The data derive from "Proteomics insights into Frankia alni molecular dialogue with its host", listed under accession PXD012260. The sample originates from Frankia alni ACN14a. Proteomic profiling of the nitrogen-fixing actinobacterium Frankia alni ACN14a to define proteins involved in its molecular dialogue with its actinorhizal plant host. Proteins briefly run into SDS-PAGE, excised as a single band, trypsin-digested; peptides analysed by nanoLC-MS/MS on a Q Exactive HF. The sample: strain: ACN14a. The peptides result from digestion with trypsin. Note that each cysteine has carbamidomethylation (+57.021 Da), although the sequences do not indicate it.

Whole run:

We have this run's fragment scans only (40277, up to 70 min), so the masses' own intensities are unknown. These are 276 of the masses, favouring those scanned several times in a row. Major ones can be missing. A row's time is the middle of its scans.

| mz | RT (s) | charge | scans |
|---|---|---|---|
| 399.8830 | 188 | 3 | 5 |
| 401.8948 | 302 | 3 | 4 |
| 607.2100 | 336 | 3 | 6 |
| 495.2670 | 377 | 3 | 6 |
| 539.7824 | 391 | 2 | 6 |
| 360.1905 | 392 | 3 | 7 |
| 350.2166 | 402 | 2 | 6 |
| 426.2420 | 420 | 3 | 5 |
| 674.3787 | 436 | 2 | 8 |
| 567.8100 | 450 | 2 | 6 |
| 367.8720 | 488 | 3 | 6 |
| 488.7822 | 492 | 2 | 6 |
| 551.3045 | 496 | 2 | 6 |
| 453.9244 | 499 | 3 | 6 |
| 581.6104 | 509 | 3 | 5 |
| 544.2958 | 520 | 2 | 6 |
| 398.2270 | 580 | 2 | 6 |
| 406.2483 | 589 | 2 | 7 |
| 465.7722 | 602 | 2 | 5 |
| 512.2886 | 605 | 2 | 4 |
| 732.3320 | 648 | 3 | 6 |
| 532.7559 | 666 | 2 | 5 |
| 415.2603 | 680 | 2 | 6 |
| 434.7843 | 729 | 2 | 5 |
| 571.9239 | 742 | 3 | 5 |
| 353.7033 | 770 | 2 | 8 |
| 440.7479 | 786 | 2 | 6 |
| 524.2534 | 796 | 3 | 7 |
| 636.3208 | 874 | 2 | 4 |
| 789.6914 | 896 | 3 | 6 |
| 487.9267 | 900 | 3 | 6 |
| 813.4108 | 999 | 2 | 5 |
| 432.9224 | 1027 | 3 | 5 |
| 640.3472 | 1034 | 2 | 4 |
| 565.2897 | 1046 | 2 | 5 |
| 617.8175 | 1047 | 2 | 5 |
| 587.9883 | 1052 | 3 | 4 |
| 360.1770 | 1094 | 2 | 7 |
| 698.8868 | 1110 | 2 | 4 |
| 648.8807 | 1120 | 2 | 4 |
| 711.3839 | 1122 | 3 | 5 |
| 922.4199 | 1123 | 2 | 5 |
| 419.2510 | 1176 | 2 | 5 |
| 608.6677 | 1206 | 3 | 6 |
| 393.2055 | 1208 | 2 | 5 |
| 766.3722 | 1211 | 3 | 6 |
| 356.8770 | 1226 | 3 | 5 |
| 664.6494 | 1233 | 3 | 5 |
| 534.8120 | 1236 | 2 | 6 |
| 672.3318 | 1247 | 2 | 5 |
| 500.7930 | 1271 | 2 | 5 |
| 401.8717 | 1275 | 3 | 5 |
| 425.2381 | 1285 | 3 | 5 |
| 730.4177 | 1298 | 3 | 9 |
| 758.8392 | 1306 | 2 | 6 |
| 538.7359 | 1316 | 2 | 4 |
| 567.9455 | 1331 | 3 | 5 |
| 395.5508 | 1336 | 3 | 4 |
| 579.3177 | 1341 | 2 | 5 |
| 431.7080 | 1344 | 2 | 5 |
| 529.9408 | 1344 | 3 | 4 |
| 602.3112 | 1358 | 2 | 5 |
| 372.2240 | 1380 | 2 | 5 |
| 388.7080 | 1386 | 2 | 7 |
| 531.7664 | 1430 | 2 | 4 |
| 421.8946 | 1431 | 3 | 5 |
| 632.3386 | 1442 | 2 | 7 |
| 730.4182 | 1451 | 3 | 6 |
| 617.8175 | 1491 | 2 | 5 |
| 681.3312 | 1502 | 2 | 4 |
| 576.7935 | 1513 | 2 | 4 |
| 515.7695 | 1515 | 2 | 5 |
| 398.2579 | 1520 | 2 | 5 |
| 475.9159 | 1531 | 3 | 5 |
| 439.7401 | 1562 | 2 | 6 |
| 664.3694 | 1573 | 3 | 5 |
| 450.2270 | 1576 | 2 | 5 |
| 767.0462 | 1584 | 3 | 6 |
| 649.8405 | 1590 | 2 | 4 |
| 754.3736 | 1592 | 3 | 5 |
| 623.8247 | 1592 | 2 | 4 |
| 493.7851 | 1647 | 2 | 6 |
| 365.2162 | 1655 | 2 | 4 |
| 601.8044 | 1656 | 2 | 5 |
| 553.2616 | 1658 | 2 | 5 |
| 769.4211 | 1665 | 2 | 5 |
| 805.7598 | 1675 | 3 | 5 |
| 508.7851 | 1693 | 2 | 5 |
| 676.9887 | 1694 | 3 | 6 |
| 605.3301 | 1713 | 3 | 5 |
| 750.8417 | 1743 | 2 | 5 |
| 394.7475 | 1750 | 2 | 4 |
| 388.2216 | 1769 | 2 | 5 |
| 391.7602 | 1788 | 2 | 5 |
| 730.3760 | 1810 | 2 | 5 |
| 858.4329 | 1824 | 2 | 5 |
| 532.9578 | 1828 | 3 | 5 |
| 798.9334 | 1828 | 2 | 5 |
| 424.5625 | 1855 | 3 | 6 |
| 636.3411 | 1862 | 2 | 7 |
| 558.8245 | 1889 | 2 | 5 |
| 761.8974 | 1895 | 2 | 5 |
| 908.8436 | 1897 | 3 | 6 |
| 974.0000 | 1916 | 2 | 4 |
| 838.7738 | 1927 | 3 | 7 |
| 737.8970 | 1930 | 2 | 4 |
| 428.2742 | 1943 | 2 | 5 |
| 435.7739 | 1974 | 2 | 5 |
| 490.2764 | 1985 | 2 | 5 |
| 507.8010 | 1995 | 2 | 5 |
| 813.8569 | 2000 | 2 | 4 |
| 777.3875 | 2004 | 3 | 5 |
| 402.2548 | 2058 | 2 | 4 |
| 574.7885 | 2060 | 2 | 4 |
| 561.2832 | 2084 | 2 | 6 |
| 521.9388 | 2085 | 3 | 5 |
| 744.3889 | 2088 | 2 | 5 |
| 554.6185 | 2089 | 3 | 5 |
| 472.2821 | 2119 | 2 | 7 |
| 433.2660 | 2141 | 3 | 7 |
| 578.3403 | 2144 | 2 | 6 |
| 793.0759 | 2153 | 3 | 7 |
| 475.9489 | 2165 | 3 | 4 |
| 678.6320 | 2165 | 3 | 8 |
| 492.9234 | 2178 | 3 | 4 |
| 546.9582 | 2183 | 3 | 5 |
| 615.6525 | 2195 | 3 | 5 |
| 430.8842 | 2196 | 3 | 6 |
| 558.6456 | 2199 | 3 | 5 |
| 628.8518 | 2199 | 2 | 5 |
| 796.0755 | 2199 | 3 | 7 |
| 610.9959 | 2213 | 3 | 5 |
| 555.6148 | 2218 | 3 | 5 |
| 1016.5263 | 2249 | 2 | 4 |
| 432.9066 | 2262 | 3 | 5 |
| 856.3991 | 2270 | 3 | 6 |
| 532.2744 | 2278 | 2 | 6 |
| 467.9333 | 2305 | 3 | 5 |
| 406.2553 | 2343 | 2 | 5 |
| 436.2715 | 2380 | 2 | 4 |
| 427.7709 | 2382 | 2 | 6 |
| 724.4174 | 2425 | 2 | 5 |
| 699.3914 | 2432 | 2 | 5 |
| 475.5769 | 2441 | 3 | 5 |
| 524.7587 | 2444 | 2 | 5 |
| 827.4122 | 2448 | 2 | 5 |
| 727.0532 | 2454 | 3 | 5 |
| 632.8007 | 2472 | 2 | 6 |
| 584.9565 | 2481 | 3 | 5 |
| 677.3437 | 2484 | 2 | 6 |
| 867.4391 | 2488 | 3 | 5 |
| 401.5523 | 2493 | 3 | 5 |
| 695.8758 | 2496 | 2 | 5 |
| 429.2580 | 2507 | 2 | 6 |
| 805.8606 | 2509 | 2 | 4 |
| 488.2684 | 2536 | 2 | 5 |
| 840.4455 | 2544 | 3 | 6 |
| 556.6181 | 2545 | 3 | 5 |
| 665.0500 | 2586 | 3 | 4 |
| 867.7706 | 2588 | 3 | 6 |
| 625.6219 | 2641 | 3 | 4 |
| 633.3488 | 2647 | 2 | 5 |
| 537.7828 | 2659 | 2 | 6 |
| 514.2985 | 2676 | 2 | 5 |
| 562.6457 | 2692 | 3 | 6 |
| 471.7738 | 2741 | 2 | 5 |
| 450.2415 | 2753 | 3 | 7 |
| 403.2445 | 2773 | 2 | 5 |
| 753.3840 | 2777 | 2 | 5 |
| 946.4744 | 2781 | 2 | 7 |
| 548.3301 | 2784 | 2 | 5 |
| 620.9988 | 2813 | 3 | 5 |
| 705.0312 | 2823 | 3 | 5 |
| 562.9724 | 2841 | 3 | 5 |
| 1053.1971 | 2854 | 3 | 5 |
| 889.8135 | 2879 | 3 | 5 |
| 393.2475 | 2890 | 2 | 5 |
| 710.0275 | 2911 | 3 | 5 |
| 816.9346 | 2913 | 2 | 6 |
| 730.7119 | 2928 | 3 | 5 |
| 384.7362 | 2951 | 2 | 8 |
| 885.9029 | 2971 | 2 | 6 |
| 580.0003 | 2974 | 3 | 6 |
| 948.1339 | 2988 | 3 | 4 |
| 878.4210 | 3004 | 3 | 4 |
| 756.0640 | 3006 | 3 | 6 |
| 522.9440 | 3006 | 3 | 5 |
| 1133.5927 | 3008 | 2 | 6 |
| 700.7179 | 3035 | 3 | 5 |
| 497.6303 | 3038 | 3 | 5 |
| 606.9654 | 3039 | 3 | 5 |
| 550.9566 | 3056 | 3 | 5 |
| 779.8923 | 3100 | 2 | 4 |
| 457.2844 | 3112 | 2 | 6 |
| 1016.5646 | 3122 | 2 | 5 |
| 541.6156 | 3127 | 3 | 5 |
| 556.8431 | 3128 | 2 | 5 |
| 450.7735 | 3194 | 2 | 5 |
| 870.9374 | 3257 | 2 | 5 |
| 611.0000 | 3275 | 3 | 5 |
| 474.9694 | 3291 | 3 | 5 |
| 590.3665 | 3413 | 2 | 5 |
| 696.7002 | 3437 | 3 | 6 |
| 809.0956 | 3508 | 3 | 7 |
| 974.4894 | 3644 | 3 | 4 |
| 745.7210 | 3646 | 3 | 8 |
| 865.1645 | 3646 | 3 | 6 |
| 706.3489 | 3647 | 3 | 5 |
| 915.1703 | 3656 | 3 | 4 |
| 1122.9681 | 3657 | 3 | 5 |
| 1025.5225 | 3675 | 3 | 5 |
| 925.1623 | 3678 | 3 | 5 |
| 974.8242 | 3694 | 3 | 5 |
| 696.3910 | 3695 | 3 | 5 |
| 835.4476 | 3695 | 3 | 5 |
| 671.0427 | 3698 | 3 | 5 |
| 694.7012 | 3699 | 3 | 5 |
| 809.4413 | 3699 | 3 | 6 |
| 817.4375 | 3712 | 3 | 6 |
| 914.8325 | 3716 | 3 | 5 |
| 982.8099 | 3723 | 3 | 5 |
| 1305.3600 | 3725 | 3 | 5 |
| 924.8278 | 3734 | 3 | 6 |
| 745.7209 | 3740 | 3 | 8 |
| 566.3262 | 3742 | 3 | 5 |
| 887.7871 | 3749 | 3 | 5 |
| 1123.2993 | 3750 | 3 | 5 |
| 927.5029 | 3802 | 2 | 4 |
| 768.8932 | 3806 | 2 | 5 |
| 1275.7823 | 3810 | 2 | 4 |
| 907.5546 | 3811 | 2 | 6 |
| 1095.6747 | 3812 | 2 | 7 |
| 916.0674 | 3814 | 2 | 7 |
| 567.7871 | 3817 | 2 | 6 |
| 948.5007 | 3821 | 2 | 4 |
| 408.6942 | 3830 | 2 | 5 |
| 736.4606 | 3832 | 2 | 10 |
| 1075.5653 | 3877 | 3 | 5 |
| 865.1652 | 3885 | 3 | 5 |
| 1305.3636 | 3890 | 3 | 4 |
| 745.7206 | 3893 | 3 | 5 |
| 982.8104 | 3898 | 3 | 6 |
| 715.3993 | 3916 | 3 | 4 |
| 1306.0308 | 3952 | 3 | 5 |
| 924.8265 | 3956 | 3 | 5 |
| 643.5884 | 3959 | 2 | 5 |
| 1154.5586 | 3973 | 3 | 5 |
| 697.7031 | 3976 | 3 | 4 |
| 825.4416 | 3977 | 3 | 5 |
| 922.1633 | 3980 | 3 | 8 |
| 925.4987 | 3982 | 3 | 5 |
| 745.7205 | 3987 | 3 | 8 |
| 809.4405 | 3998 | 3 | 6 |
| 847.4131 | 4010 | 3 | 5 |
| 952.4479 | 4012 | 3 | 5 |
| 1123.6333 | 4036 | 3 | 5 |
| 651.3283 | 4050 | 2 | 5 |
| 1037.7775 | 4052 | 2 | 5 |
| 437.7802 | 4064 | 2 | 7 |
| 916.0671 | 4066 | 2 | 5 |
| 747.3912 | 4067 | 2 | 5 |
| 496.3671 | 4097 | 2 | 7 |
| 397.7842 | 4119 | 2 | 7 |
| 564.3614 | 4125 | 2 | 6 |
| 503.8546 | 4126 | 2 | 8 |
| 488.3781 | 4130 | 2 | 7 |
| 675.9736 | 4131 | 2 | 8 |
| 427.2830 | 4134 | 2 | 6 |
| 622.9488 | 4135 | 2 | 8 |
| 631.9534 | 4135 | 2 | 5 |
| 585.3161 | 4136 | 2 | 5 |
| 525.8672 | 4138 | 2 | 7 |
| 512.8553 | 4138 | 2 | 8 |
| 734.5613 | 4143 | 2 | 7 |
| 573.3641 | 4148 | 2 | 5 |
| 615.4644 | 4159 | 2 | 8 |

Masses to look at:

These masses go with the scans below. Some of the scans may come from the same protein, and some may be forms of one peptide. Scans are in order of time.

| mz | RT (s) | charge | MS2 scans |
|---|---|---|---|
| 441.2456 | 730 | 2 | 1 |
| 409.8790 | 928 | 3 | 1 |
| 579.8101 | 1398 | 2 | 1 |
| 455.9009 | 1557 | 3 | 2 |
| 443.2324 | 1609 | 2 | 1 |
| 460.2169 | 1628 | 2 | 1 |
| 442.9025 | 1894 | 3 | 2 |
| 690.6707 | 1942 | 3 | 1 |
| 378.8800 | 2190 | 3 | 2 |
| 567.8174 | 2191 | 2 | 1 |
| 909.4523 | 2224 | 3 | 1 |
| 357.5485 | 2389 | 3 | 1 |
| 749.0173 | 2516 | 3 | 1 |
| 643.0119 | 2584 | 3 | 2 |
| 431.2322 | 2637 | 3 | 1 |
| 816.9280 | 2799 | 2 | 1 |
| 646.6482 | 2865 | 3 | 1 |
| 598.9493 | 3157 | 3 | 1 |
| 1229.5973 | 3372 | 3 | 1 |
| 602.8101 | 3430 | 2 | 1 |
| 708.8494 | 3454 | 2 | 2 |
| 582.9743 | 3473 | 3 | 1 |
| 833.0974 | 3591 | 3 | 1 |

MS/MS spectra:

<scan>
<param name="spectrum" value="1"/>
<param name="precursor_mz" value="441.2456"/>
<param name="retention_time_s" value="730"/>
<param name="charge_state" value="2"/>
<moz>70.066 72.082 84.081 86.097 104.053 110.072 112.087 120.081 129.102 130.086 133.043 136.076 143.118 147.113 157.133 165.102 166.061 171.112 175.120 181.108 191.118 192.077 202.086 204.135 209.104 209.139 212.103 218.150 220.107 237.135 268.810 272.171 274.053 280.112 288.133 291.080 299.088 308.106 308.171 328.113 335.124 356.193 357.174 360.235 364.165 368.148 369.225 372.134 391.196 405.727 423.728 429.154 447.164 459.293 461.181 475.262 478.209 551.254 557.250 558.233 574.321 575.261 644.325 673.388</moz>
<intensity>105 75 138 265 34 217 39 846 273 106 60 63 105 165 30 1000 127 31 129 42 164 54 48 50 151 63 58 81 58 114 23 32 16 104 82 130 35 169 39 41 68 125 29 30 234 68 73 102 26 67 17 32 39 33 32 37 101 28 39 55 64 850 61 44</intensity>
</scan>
Peptide call: AHVDGLAAK
Confidence: confident, 99%
Annotated peaks: y1-H2O 129.102; immonium L/I 86.097; immonium H 110.072; y1 147.113; b2 209.104; immonium K-NH3 84.081; y1-NH3 130.086; y2 218.150; immonium V 72.082; y8^2 405.727; y6 574.321; b4^2 212.103; y7 673.388; a2 181.108; b3 308.171; y5 459.293

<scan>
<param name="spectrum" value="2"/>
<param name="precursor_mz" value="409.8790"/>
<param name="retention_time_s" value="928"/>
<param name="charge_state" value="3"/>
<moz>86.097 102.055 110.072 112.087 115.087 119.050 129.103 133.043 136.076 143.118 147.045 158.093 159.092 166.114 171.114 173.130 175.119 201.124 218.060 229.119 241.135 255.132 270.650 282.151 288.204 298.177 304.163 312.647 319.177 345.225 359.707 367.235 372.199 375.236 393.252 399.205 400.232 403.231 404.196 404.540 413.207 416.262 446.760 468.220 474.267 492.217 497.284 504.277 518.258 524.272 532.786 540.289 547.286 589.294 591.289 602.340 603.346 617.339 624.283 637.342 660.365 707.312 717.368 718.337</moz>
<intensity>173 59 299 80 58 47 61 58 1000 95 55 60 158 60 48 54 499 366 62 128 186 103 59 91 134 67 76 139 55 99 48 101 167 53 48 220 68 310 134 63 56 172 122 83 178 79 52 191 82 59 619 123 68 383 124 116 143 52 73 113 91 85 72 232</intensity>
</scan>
Peptide call: YGDRVPHVER
Confidence: confident, 99%
Annotated peaks: immonium Y 136.076; y9^2 532.786; y1 175.119; VE-CO internal 201.124; y3 403.231; immonium H 110.072; y8^2 504.277; VE internal 229.119; b5 591.289; y4 540.289; y7^2 446.760; y5 637.342; b9-H2O^2 518.258; immonium R-NH3 112.087; b4 492.217; y2 304.163; y7^3 298.177; y1-NH3 158.093; immonium E 102.055; y9-NH3^2 524.272; y4^2 270.650; b7^2 413.207; y5^2 319.177; y6-H2O^2 359.707

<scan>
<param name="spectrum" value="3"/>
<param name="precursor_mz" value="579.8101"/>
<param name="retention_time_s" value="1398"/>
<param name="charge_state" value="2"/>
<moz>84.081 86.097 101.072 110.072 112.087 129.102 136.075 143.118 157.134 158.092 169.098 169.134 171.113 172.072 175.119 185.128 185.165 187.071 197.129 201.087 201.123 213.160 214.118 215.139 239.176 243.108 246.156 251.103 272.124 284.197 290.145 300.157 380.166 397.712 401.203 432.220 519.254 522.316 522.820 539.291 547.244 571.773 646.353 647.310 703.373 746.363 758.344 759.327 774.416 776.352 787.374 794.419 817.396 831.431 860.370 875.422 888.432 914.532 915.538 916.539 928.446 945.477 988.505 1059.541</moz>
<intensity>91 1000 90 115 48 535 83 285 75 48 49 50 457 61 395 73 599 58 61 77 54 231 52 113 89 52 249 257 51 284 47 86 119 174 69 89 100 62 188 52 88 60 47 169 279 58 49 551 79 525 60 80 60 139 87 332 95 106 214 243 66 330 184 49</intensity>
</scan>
Peptide call: VALVEQSQER
Confidence: confident, 99%
Annotated peaks: immonium L/I 86.097; y6-NH3 759.327; y6 776.352; b2 171.113; y1 175.119; y7 875.422; a2 143.118; b3 284.197; y8 988.505; y5 647.310; y6-NH3^2 380.166; y4 519.254; immonium Q 101.072; y3 432.220; AL-CO internal 157.134; AL internal 185.128; y9 1059.541; y6-H2O 758.344; y1-NH3 158.092; immonium R-NH3 112.087
Probable co-eluting peptide: IVNGAGGTEIAR (2+, m/z 579.32): b2 213.160; y2 246.156; y6 646.353; y7 703.373; y9 831.431; y10 945.477

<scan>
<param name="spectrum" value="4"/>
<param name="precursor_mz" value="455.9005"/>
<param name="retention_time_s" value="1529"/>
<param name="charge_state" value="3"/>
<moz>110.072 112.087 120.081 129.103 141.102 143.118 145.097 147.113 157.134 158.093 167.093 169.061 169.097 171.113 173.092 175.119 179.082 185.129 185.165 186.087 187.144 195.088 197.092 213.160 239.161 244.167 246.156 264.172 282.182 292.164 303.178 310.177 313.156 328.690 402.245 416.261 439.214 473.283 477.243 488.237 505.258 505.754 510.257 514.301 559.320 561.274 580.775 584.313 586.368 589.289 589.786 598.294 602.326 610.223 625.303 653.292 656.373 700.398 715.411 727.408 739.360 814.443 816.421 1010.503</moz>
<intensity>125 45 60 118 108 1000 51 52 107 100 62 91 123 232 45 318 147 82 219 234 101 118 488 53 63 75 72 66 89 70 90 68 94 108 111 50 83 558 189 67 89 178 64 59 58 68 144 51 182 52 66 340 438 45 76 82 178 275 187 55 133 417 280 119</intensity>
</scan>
Peptide call: unidentified

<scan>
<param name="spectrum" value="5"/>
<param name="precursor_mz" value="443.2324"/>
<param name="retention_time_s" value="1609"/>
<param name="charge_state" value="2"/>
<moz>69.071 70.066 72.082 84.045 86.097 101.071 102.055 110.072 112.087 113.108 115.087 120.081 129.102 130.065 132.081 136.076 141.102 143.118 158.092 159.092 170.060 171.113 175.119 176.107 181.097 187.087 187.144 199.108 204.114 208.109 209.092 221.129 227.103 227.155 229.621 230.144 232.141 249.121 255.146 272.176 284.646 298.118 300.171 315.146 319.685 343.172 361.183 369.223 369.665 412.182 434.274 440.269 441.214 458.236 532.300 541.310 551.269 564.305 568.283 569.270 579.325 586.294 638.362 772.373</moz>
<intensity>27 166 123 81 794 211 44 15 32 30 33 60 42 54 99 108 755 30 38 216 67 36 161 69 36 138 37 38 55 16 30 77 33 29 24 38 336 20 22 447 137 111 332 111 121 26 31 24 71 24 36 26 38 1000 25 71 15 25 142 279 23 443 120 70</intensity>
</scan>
Peptide call: IWQPEGR
Confidence: confident, 99%
Annotated peaks: y4 458.236; immonium L/I 86.097; a2 272.176; y5 586.294; y2 232.141; b2 300.171; y5-NH3 569.270; immonium W 159.092; immonium Q 101.071; immonium P 70.066; y1 175.119; y5-H2O 568.283; y5-H2O^2 284.646; WQ internal 315.146; immonium E-H2O 84.045; y6 772.373; immonium E 102.055; y1-NH3 158.092; y4-NH3 441.214; PE-CO internal 199.108; PE internal 227.103; immonium R-NH3 112.087; y3 361.183; PE-H2O internal 209.092; y3-H2O 343.172; y4^2 229.621; QPEG internal 412.182

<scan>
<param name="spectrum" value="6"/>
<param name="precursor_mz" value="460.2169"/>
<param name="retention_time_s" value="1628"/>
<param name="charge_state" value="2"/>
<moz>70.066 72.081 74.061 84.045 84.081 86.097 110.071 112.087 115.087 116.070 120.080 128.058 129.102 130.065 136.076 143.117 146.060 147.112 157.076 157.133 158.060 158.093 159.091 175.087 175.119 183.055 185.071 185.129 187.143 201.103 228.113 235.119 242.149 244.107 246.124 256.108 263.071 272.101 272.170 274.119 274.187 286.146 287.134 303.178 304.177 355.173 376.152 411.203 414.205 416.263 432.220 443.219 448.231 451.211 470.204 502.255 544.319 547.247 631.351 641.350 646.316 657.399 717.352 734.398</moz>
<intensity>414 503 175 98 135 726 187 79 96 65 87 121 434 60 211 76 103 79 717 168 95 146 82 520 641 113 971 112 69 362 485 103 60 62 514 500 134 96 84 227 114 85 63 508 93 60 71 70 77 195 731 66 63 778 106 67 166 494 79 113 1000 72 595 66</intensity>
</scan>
Peptide call: TWAEEAGR
Confidence: possible, 50%
Annotated peaks: parent-H2O^2 451.211; y4 432.220; y1 175.119; y3 303.178; a1 74.061; y1-NH3 158.093; b4-H2O 470.204; immonium E-H2O 84.045; y3-NH3 286.146; immonium W 159.091; immonium R-NH3 112.087; y4-H2O 414.205

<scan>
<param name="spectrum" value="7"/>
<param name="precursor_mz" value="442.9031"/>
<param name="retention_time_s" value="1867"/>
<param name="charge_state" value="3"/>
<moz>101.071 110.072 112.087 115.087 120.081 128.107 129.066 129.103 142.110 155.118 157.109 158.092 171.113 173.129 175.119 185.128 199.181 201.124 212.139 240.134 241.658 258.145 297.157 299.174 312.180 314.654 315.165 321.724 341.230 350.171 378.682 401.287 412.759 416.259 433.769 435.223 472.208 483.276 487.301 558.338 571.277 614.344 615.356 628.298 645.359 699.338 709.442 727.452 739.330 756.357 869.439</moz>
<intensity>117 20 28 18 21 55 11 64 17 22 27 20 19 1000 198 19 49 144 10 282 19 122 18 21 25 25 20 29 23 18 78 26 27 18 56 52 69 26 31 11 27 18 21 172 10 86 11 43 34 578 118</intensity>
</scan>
Peptide call: TVGSLIGAGVCHR
Confidence: confident, 99%
Annotated peaks: a2 173.129; y7 756.357; b3-H2O 240.134; y1 175.119; y5 628.298; b2 201.124; b3 258.145; y8 869.439; GA-CO internal 101.071; y6 699.338; y7^2 378.682; y3 472.208; y8^2 435.223; y7-NH3 739.330; immonium R-NH3 112.087; y4 571.277; y1-H2O 157.109; y5^2 314.654; y2 312.180; y1-NH3 158.092; immonium H 110.072; IG internal 171.113; y6^2 350.171; GA internal 129.066

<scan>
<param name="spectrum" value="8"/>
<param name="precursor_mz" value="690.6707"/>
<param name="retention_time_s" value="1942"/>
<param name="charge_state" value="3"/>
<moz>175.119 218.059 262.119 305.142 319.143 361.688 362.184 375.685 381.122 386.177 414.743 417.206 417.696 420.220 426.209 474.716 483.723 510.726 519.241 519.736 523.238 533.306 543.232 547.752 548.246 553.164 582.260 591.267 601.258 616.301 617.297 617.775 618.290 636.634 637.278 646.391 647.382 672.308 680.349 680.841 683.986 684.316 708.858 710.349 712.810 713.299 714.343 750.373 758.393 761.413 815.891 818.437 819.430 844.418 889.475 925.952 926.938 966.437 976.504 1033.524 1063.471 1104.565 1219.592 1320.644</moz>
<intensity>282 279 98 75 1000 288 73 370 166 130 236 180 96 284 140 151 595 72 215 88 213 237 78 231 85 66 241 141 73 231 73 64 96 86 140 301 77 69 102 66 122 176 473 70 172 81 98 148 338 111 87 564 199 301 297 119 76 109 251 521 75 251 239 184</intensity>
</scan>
Peptide call: GRGDHNLTDAGSAGDLLGTSR
Confidence: confident, 99%
Annotated peaks: b6^2 319.143; b9^2 483.723; y8 818.437; y11 1033.524; y15-NH3^2 708.858; b7^2 375.685; y6 646.391; y9 889.475; y4 420.220; y1 175.119; y12 1104.565; y10 976.504; b12-H2O^2 582.260; y13 1219.592; y5 533.306; b11^2 547.752; b10^2 519.241; b5 523.238; y14 1320.644; b8-H2O^2 417.206; b15^2 712.810; b9-H2O^2 474.716; b12^2 591.267; b6 637.278; b8^2 426.209; b4 386.177; y7 761.413; b9 966.437; b5^2 262.119; b8-NH3^2 417.696; b10-NH3^2 510.726; b13-H2O^2 617.775

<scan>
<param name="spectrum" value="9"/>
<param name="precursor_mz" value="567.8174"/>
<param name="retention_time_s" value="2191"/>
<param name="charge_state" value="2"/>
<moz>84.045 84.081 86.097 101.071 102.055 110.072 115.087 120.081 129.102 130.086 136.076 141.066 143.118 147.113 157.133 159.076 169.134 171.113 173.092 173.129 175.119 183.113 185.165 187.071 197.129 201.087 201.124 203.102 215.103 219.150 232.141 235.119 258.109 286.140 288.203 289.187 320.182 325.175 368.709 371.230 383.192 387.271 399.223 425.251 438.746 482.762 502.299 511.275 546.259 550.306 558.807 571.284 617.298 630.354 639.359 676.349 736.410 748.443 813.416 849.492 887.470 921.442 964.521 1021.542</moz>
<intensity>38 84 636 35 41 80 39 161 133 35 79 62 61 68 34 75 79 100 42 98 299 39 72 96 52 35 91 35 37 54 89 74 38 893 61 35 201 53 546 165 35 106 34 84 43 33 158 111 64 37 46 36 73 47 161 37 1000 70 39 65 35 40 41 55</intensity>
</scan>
Peptide call: LGDLPHDVLR
Confidence: confident, 99%
Annotated peaks: y6 736.410; b3 286.140; immonium L/I 86.097; y6^2 368.709; y1 175.119; y5^2 320.182; a4 371.230; y5 639.359; y4 502.299; y9^2 511.275; y3 387.271; b2 171.113; y7^2 425.251; immonium H 110.072; PH internal 235.119; y7 849.492; a2 143.118; y2 288.203; y9 1021.542; parent-H2O^2 558.807; y8 964.521; DV internal 215.103; GDLP internal 383.192; b4 399.223; y8^2 482.762

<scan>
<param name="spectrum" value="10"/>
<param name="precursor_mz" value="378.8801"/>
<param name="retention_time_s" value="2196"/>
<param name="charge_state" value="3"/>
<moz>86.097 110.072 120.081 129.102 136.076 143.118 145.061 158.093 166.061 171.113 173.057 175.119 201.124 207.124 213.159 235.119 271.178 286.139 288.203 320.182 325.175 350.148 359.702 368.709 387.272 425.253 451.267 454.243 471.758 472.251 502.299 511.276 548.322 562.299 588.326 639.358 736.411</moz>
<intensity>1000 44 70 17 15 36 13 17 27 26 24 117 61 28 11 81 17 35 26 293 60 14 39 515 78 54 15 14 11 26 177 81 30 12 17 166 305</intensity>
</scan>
The same neutral mass as scan 9, in a different charge state and at about the same time. Shared peaks include that scan's y3, y4, y5, y5^2, y6, y6^2, y7^2 and y9^2.
Peptide call: LGDLPHDVLR
Confidence: confident, 99%
Annotated peaks: immonium L/I 86.097; y6^2 368.709; y6 736.411; y5^2 320.182; y4 502.299; y5 639.358; y1 175.119; y9^2 511.276; PH internal 235.119; y3 387.272; y7^2 425.253; immonium H 110.072; y6-H2O^2 359.702; a2 143.118; b3 286.139; PH-CO internal 207.124; b2 171.113; y2 288.203; GD internal 173.057; y1-NH3 158.093; y2-NH3 271.178; PHD internal 350.148; GD-CO internal 145.061; PHDVL internal 562.299; VL internal 213.159; b9-H2O^2 471.758

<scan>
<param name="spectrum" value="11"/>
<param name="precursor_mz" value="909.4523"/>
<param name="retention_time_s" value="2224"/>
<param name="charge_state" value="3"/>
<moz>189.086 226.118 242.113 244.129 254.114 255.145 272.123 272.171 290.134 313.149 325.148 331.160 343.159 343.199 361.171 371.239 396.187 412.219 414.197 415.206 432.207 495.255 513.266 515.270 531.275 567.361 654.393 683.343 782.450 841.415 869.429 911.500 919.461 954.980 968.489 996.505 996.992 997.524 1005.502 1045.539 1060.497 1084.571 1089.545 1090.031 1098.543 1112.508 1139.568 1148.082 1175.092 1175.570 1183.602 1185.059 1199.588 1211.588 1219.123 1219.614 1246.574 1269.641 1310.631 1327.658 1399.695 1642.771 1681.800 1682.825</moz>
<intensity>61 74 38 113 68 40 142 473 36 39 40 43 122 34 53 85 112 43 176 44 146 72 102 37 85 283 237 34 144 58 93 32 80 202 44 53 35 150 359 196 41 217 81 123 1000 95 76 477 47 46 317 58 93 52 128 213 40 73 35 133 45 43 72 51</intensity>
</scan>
Peptide call: TSTAAVWTARPAADQDSSQQSPVVPR
Confidence: confident, 99%
Annotated peaks: y20^2 1098.543; y21^2 1148.082; y2 272.171; y19^2 1005.502; y22^2 1183.602; y5 567.361; y6 654.393; y10 1084.571; y18^2 954.980; b10 1045.539; b5-H2O 414.197; b5 432.207; y7 782.450; b3-H2O 272.123; y12 1327.658; y23^2 1219.123; y20-NH3^2 1090.031; b4-H2O 343.159; TAA internal 244.129; b6-H2O 513.266; y11 1199.588; b6 531.275; y3 371.239; y20-H2O^2 1089.545; y17^2 919.461; y21-NH3^2 1139.568; TAA-H2O internal 226.118; y24^2 1269.641; y16 1681.800; b2 189.086; y16^2 841.415; b4 361.171; y19-H2O^2 996.505; y22-NH3^2 1175.092; b14 1399.695; STAA internal 331.160; b16 1642.771; QSPV internal 412.219; y2-NH3 255.145; QSP internal 313.149; WTAR internal 515.270; b3 290.134; y19-NH3^2 996.992; y12-NH3 1310.631; TAAV internal 343.199

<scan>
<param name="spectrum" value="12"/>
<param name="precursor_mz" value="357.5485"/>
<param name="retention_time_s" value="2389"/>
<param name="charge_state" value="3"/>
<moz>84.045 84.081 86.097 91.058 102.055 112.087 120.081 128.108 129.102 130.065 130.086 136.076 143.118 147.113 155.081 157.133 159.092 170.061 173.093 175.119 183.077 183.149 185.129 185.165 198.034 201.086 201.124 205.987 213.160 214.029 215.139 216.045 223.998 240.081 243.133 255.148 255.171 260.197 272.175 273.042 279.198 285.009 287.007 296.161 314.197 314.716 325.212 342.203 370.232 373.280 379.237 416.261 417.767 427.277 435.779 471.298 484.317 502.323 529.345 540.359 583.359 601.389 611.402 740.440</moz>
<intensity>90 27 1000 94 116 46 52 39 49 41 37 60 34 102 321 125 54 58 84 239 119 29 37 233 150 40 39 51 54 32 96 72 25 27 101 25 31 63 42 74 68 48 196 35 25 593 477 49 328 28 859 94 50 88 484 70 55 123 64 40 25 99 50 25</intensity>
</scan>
Peptide call: EALEALLRR
Confidence: confident, 99%
Annotated peaks: immonium L/I 86.097; y6^2 379.237; y5^2 314.716; y7^2 435.779; y6-H2O^2 370.232; y1 175.119; AL-CO internal 157.133; b2-H2O 183.077; a1 102.055; LE internal 243.133; LE-CO internal 215.139; immonium E-H2O 84.045; y3-NH3 427.277; a2 173.093; y8^2 471.298; y4^2 279.198; y5-NH3 611.402; immonium R-NH3 112.087; y4-NH3 540.359; b2 201.086; AL internal 185.129; b3-H2O 296.161; y2-NH3 314.197; y6-NH3 740.440

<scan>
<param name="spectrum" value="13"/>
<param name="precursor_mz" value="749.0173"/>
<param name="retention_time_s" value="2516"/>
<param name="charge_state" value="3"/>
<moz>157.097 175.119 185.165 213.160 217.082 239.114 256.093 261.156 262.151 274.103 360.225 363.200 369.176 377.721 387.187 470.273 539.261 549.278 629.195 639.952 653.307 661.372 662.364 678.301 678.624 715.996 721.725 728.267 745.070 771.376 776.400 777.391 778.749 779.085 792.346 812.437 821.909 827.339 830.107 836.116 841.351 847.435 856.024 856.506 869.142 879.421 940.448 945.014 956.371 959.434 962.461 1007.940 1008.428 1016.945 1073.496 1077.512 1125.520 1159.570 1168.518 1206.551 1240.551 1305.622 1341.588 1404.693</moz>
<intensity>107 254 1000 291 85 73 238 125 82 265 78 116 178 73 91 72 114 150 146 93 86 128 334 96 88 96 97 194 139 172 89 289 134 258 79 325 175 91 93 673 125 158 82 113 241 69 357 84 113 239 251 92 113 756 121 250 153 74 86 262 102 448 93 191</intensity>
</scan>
Peptide call: VIDCDTHVVEHYDLWTSR
Confidence: confident, 99%
Annotated peaks: a2 185.165; y16^2 1016.945; y10 1305.622; y7 940.448; y5 662.364; b2 213.160; y6 777.391; y9 1206.551; y1 175.119; y8 1077.512; y15^2 959.434; y11 1404.693; y13^2 821.909; y12^2 771.376; y4 549.278; b7 841.351; y17^2 1073.496; y3 363.200; y8^2 539.261; y16-NH3^2 1008.428; y16^3 678.301; y17^3 715.996; y15^3 639.952; y16-H2O^2 1007.940; b10 1168.518; b11^2 653.307; DT internal 217.082; y2 262.151; b13^2 792.346; TH internal 239.114; y14^2 879.421

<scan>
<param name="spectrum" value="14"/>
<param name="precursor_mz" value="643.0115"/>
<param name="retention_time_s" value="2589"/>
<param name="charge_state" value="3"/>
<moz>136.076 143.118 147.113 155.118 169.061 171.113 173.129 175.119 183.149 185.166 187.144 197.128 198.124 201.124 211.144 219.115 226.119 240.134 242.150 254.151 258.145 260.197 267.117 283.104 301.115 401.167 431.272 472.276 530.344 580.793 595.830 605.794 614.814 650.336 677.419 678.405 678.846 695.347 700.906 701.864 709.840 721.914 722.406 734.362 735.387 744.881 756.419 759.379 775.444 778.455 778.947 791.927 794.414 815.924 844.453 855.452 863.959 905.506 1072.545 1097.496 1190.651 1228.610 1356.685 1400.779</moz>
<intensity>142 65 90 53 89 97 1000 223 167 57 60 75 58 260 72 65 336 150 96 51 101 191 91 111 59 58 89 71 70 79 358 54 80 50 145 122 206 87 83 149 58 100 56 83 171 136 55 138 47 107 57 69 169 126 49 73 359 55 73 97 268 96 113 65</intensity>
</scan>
Relative to scan 7, the neutral mass is about 600.33 Da heavier. The peaks in common include scan 7's b2 and b3. Moved by the same mass, divided by the ion's charge: scan 7's y1 to 775.444 (y6 here), y3 to 1072.545 (y8 here), y5^2 to 614.814 (y10^2 here), y6^2 to 650.336 (y11^2 here), y7 to 1356.685 (y12 here).
Peptide call: TVGSLIGAGVCHRFPDLK
Confidence: confident, 99%
Annotated peaks: a2 173.129; y16^2 863.959; b2 201.124; y12^2 678.846; y2 260.197; y13^2 735.387; b3-H2O 240.134; y12 1356.685; b3 258.145; IG internal 171.113; IGA internal 242.150; y1 147.113; y10^2 614.814; y8 1072.545; y16-NH3^2 855.452; y4 472.276; y14^2 791.927; IG-CO internal 143.118; b9 756.419; y11^2 650.336; y6 775.444

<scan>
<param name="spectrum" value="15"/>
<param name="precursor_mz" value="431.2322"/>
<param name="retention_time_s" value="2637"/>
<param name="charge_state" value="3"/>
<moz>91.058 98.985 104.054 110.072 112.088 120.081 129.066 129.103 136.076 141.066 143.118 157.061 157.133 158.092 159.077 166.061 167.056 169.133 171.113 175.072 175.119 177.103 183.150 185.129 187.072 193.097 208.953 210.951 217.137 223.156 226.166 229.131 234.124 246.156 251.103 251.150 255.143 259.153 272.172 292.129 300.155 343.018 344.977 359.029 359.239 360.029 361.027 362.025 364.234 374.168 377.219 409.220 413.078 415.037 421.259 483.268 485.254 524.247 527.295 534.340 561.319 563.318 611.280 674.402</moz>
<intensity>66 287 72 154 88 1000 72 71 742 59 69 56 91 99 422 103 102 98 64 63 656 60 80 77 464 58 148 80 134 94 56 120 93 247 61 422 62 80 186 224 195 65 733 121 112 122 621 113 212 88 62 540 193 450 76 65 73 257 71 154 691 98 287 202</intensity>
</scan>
Peptide call: IHIIGFSDYAR
Confidence: confident, 99%
Annotated peaks: immonium F 120.081; immonium Y 136.076; y1 175.119; y3 409.220; b2 251.150; y5 611.280; y4 524.247; y2 246.156; GFS internal 292.129; b3 364.234; b5 534.340; immonium H 110.072; y2-NH3 229.131; y1-NH3 158.092; a2 223.156; immonium R-NH3 112.088; HIIG internal 421.259

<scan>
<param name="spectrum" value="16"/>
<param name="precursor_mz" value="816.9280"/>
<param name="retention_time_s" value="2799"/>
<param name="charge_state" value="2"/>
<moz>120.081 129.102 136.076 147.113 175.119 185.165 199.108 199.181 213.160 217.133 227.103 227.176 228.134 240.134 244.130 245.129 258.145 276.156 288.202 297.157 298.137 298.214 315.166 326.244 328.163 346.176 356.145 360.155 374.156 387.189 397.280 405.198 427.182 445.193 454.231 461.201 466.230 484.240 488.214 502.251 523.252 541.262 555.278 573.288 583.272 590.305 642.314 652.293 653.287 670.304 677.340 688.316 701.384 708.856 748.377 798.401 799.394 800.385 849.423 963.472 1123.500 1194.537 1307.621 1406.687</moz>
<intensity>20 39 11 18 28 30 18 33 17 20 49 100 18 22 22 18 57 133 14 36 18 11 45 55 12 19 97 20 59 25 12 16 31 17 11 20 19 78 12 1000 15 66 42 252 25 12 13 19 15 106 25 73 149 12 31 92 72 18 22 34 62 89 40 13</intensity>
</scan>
Peptide call: LLVIACNTASAACLR
Confidence: confident, 99%
Annotated peaks: b2 227.176; y11 1194.537; y10 1123.500; b3 326.244; y12 1307.621; y9 963.472; a2 199.181; y7 748.377; LV-CO internal 185.165; y1 175.119; y6 677.340; y8 849.423; LV internal 213.160; y2 288.202; y13 1406.687; LVIA internal 397.280; y5 590.305

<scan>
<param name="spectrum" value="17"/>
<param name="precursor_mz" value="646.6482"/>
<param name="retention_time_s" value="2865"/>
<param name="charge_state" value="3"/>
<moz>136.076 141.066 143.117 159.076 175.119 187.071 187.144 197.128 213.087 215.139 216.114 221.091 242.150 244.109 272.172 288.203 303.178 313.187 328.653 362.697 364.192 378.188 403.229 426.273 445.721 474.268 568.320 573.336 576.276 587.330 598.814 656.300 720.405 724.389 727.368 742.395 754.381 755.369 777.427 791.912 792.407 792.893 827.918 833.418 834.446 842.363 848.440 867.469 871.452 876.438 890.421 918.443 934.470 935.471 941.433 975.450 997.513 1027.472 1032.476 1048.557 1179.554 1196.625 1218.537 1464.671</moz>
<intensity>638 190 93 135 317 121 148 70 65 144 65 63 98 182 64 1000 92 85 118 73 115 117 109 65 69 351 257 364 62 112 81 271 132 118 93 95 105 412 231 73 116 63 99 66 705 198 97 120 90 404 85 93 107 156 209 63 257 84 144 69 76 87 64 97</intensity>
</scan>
Peptide call: ADPASRDEVYGGFVADLR
Confidence: confident, 99%
Annotated peaks: y2 288.203; y8 834.446; immonium Y 136.076; y16^2 876.438; y5 573.336; y4 474.268; y1 175.119; PASRDE internal 656.300; y9 997.513; y7 777.427; b9 941.433; b8 842.363; a2 159.076; y6 720.405; b2 187.071; y3 403.229; y15^2 827.918; b14 1464.671; DP internal 213.087; b12 1218.537; YG internal 221.091

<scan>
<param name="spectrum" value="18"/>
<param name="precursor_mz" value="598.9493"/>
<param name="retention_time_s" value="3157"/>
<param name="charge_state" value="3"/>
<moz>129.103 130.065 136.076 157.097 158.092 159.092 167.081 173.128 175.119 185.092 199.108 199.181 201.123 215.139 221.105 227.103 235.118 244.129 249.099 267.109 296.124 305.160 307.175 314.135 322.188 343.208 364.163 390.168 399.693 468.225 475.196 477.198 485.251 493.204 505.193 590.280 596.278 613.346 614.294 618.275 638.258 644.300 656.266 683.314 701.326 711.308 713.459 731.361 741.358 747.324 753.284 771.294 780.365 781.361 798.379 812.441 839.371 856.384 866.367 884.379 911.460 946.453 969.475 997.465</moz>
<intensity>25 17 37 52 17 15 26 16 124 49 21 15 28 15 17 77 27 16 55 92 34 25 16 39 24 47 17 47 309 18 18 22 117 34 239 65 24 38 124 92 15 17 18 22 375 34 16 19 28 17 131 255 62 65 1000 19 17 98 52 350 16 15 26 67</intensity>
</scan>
Peptide call: EHPEYDLLPSEYFR
Confidence: confident, 99%
Annotated peaks: y6 798.379; y5 701.326; b7 884.379; y6^2 399.693; b6 771.294; PEYD internal 505.193; b6-H2O 753.284; y1 175.119; y4 614.294; y3 485.251; a7 856.384; b2 267.109; PEYDL internal 618.275; PE internal 227.103; b8 997.465; y6-H2O 780.365; b2-H2O 249.099; PS-CO internal 157.097; b7-H2O 866.367; PS internal 185.092; PEY internal 390.168; PSE internal 314.135; immonium Y 136.076; b4 493.204; PSE-H2O internal 296.124; HP internal 235.118; a8 969.475; PS-H2O internal 167.081; y2-NH3 305.160; y4-H2O 596.278; y2 322.188; y5-H2O 683.314; PSEY internal 477.198; PE-CO internal 199.108; PEYDLL internal 731.361; b4-H2O 475.196; b5 656.266; y3-NH3 468.225; y1-NH3 158.092; b3 364.163; y7 911.460; b5-H2O 638.258

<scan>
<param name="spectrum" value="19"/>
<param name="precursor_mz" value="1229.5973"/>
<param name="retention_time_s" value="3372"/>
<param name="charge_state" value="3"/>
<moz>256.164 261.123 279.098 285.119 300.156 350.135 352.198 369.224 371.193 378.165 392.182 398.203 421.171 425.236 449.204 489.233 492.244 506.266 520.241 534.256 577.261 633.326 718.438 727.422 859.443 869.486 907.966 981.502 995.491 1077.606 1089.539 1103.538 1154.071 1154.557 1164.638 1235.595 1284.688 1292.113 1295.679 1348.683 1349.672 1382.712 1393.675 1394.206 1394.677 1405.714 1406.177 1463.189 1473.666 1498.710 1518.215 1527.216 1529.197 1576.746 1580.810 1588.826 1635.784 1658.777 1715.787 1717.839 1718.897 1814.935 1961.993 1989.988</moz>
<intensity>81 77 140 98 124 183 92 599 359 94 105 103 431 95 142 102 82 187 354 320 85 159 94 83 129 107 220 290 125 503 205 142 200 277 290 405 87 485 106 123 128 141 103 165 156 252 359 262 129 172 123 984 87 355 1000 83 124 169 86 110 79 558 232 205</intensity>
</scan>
Peptide call: AAIDYVGADNILYETDFPHPTSMSPGPVSSALPPR with an M+1 precursor
Confidence: confident, 99%
Annotated peaks: y16 1580.810; y29^2 1527.216; y3 369.224; y18 1814.935; y11 1077.606; y24^2 1292.113; y23^2 1235.595; b4 371.193; y30^2 1576.746; b5 534.256; y19^2 981.502; y12 1164.638; y27^2 1463.189; y26^2 1405.714; y19 1961.993; y18^2 907.966; y21^2 1089.539; y22^2 1154.071; y28^2 1498.710; b6 633.326; b11 1103.538; y14 1382.712; DY internal 279.098; y17^2 859.443; AID internal 300.156; y29-H2O^2 1518.215; y25^2 1348.683; y17 1717.839; y13 1295.679; IDY internal 392.182; DYV internal 378.165; y3-NH3 352.198; y32^2 1715.787; y7 727.422; b3 256.164

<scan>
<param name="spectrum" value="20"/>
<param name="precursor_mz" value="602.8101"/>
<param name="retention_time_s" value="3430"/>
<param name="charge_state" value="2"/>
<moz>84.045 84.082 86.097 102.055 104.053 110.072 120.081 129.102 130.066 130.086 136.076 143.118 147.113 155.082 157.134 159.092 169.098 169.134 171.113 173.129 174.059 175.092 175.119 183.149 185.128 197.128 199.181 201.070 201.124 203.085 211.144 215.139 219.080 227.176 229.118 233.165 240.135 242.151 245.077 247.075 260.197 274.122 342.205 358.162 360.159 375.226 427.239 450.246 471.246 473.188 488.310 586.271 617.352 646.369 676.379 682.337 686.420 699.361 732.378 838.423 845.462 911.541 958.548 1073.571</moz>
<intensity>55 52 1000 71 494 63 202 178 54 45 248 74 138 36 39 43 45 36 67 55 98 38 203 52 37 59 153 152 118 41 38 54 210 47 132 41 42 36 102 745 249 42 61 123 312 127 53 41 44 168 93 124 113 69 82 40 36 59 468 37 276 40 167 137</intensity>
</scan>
Peptide call: MDLIDELDLK
Confidence: confident, 99%
Annotated peaks: immonium L/I 86.097; b2 247.075; immonium M 104.053; y6 732.378; b3 360.159; y7 845.462; y2 260.197; a2 219.080; y1-H2O 129.102; DELD internal 473.188; y8 958.548; LI-CO internal 199.181; y1 147.113; y9 1073.571; DL internal 229.118; y3 375.226; IDE internal 358.162; DL-CO internal 201.124; y5 617.352; DE internal 245.077; y4 488.310; immonium E 102.055; DLI internal 342.205; immonium E-H2O 84.045; immonium K-NH3 84.082; LI internal 227.176; y1-NH3 130.086; LIDE internal 471.246

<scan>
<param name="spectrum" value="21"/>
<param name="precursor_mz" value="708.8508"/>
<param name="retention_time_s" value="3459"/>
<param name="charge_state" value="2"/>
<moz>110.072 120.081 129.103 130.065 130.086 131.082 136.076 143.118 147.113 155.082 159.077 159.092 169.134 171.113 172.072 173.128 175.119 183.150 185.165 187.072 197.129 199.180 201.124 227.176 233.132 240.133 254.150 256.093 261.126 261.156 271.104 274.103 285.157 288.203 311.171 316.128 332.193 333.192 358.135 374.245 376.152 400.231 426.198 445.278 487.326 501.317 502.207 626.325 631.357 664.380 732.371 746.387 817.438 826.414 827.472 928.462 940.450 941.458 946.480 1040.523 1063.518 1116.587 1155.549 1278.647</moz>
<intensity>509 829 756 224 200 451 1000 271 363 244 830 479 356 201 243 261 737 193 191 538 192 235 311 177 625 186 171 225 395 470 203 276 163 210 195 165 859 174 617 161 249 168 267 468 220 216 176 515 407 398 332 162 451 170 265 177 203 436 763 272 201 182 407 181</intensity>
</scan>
Peptide call: DANGIEWWIAGGK
Confidence: confident, 99%
Annotated peaks: y4 332.193; a2 159.077; y8 946.480; y1-H2O 129.103; b4 358.135; b2 187.072; immonium W 159.092; y3 261.156; y5 445.278; y7 817.438; y6 631.357; y1 147.113; y1-NH3 130.086; y10 1116.587; y8-H2O 928.462; EWW internal 502.207; NGI internal 285.157

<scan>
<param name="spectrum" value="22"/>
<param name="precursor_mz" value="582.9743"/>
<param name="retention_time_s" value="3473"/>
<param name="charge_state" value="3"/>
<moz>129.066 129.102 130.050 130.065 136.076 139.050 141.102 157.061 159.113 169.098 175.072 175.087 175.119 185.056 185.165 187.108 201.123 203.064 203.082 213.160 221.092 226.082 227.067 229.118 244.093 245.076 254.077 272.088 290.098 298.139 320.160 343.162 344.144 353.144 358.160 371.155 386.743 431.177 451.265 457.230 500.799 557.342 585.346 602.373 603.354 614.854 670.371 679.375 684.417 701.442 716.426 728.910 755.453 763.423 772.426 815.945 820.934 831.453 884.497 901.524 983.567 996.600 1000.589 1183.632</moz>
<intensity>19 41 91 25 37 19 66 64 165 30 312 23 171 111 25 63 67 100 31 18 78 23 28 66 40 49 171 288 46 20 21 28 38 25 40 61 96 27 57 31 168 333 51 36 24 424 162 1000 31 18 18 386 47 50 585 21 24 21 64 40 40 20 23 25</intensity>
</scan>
Peptide call: unassigned

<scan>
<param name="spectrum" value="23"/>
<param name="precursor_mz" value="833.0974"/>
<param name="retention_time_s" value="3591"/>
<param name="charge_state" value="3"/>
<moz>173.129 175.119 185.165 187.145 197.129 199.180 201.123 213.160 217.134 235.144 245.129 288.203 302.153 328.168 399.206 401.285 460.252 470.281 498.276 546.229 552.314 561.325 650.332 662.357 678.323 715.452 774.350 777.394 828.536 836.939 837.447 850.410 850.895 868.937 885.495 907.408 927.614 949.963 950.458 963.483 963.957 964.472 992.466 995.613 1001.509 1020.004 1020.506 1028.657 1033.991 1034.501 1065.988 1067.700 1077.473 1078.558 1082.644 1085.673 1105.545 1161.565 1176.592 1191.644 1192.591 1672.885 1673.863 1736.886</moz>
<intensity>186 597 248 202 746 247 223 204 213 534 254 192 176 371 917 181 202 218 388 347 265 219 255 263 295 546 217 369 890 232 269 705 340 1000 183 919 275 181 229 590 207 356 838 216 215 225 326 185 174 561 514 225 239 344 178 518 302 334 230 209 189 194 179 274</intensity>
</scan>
Peptide call: YVPVMAVPFWDIDLSIAEM[Oxidation]KR with an M+1 precursor
Confidence: likely, 75%
Annotated peaks: y14^2 868.937; y1 175.119; a2 235.144; y9 1078.558; y14 1736.886; y14-CH4SO^2+i 837.447; y5 650.332; b2-H2O 245.129; y14-CH4SO^2 836.939; y10 1191.644

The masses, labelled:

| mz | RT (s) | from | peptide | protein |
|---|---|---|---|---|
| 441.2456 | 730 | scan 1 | AHVDGLAAK | DNA recombination protein RmuC (Q0RCR0) |
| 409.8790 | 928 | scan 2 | YGDRVPHVER | Amidohydrolase-related domain-containing protein (Q0RL65) |
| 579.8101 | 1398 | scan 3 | VALVEQSQER | DNA recombination protein RmuC (Q0RCR0) |
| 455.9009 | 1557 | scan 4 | not assigned | - |
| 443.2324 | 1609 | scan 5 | IWQPEGR | Amidohydrolase-related domain-containing protein (Q0RL65) |
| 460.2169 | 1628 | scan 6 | TWAEEAGR (uncertain) | DNA recombination protein RmuC (Q0RCR0), if the peptide is right |
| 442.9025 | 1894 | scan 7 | TVGSLIGAGVCHR | Amidohydrolase-related domain-containing protein (Q0RL65) |
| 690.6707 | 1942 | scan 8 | GRGDHNLTDAGSAGDLLGTSR | VWFA domain-containing protein (Q0RCI6) |
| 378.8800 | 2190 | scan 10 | LGDLPHDVLR | Amidohydrolase-related domain-containing protein (Q0RL65) |
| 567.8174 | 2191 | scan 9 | LGDLPHDVLR | Amidohydrolase-related domain-containing protein (Q0RL65) |
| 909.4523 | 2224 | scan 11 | TSTAAVWTARPAADQDSSQQSPVVPR | murI |
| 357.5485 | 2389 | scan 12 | EALEALLRR | VWFA domain-containing protein (Q0RCI6) |
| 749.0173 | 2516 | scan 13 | VIDCDTHVVEHYDLWTSR | Amidohydrolase-related domain-containing protein (Q0RL65) |
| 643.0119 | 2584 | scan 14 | TVGSLIGAGVCHRFPDLK | Amidohydrolase-related domain-containing protein (Q0RL65) |
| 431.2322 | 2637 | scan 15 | IHIIGFSDYAR | VWFA domain-containing protein (Q0RCI6) |
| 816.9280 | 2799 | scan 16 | LLVIACNTASAACLR | murI |
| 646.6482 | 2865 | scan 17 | ADPASRDEVYGGFVADLR | Type-4 uracil-DNA glycosylase (Q0RUF7) |
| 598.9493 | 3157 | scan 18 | EHPEYDLLPSEYFR | Amidohydrolase-related domain-containing protein (Q0RL65) |
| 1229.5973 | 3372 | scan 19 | AAIDYVGADNILYETDFPHPTSMSPGPVSSALPPR with an M+1 precursor | Amidohydrolase-related domain-containing protein (Q0RL65) |
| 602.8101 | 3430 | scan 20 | MDLIDELDLK | Amidohydrolase-related domain-containing protein (Q0RL65) |
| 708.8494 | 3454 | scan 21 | DANGIEWWIAGGK | Amidohydrolase-related domain-containing protein (Q0RL65) |
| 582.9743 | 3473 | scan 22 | not assigned | - |
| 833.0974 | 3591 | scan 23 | YVPVMAVPFWDIDLSIAEM[Oxidation]KR with an M+1 precursor (uncertain) | Amidohydrolase-related domain-containing protein (Q0RL65), if the peptide is right |

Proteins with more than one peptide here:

- Scans 1 and 3: 2 peptides of DNA recombination protein RmuC (FRAAL6141, Q0RCR0). These scans cover residues 85-94 and 289-297 of its 511 residues. Scan 6 may belong here too.
- Scans 2, 5, 7, 9, 10, 13, 14, 18, 19, 20 and 21: 10 peptides of Amidohydrolase-related domain-containing protein (FRAAL3096, Q0RL65). These scans cover residues 1-28, 33-55, 86-92, 249-266, 296-309, 326-360 and 367-376 of its 390 residues. Scan 23 may belong here too.
- Scans 8, 12 and 15: 3 peptides of VWFA domain-containing protein (FRAAL6215, Q0RCI6). These scans cover residues 43-51, 403-423 and 514-524 of its 664 residues.
- Scans 11 and 16: 2 peptides of Glutamate racemase (murI, Q0RQL3). These scans cover residues 68-82 and 281-306 of its 306 residues.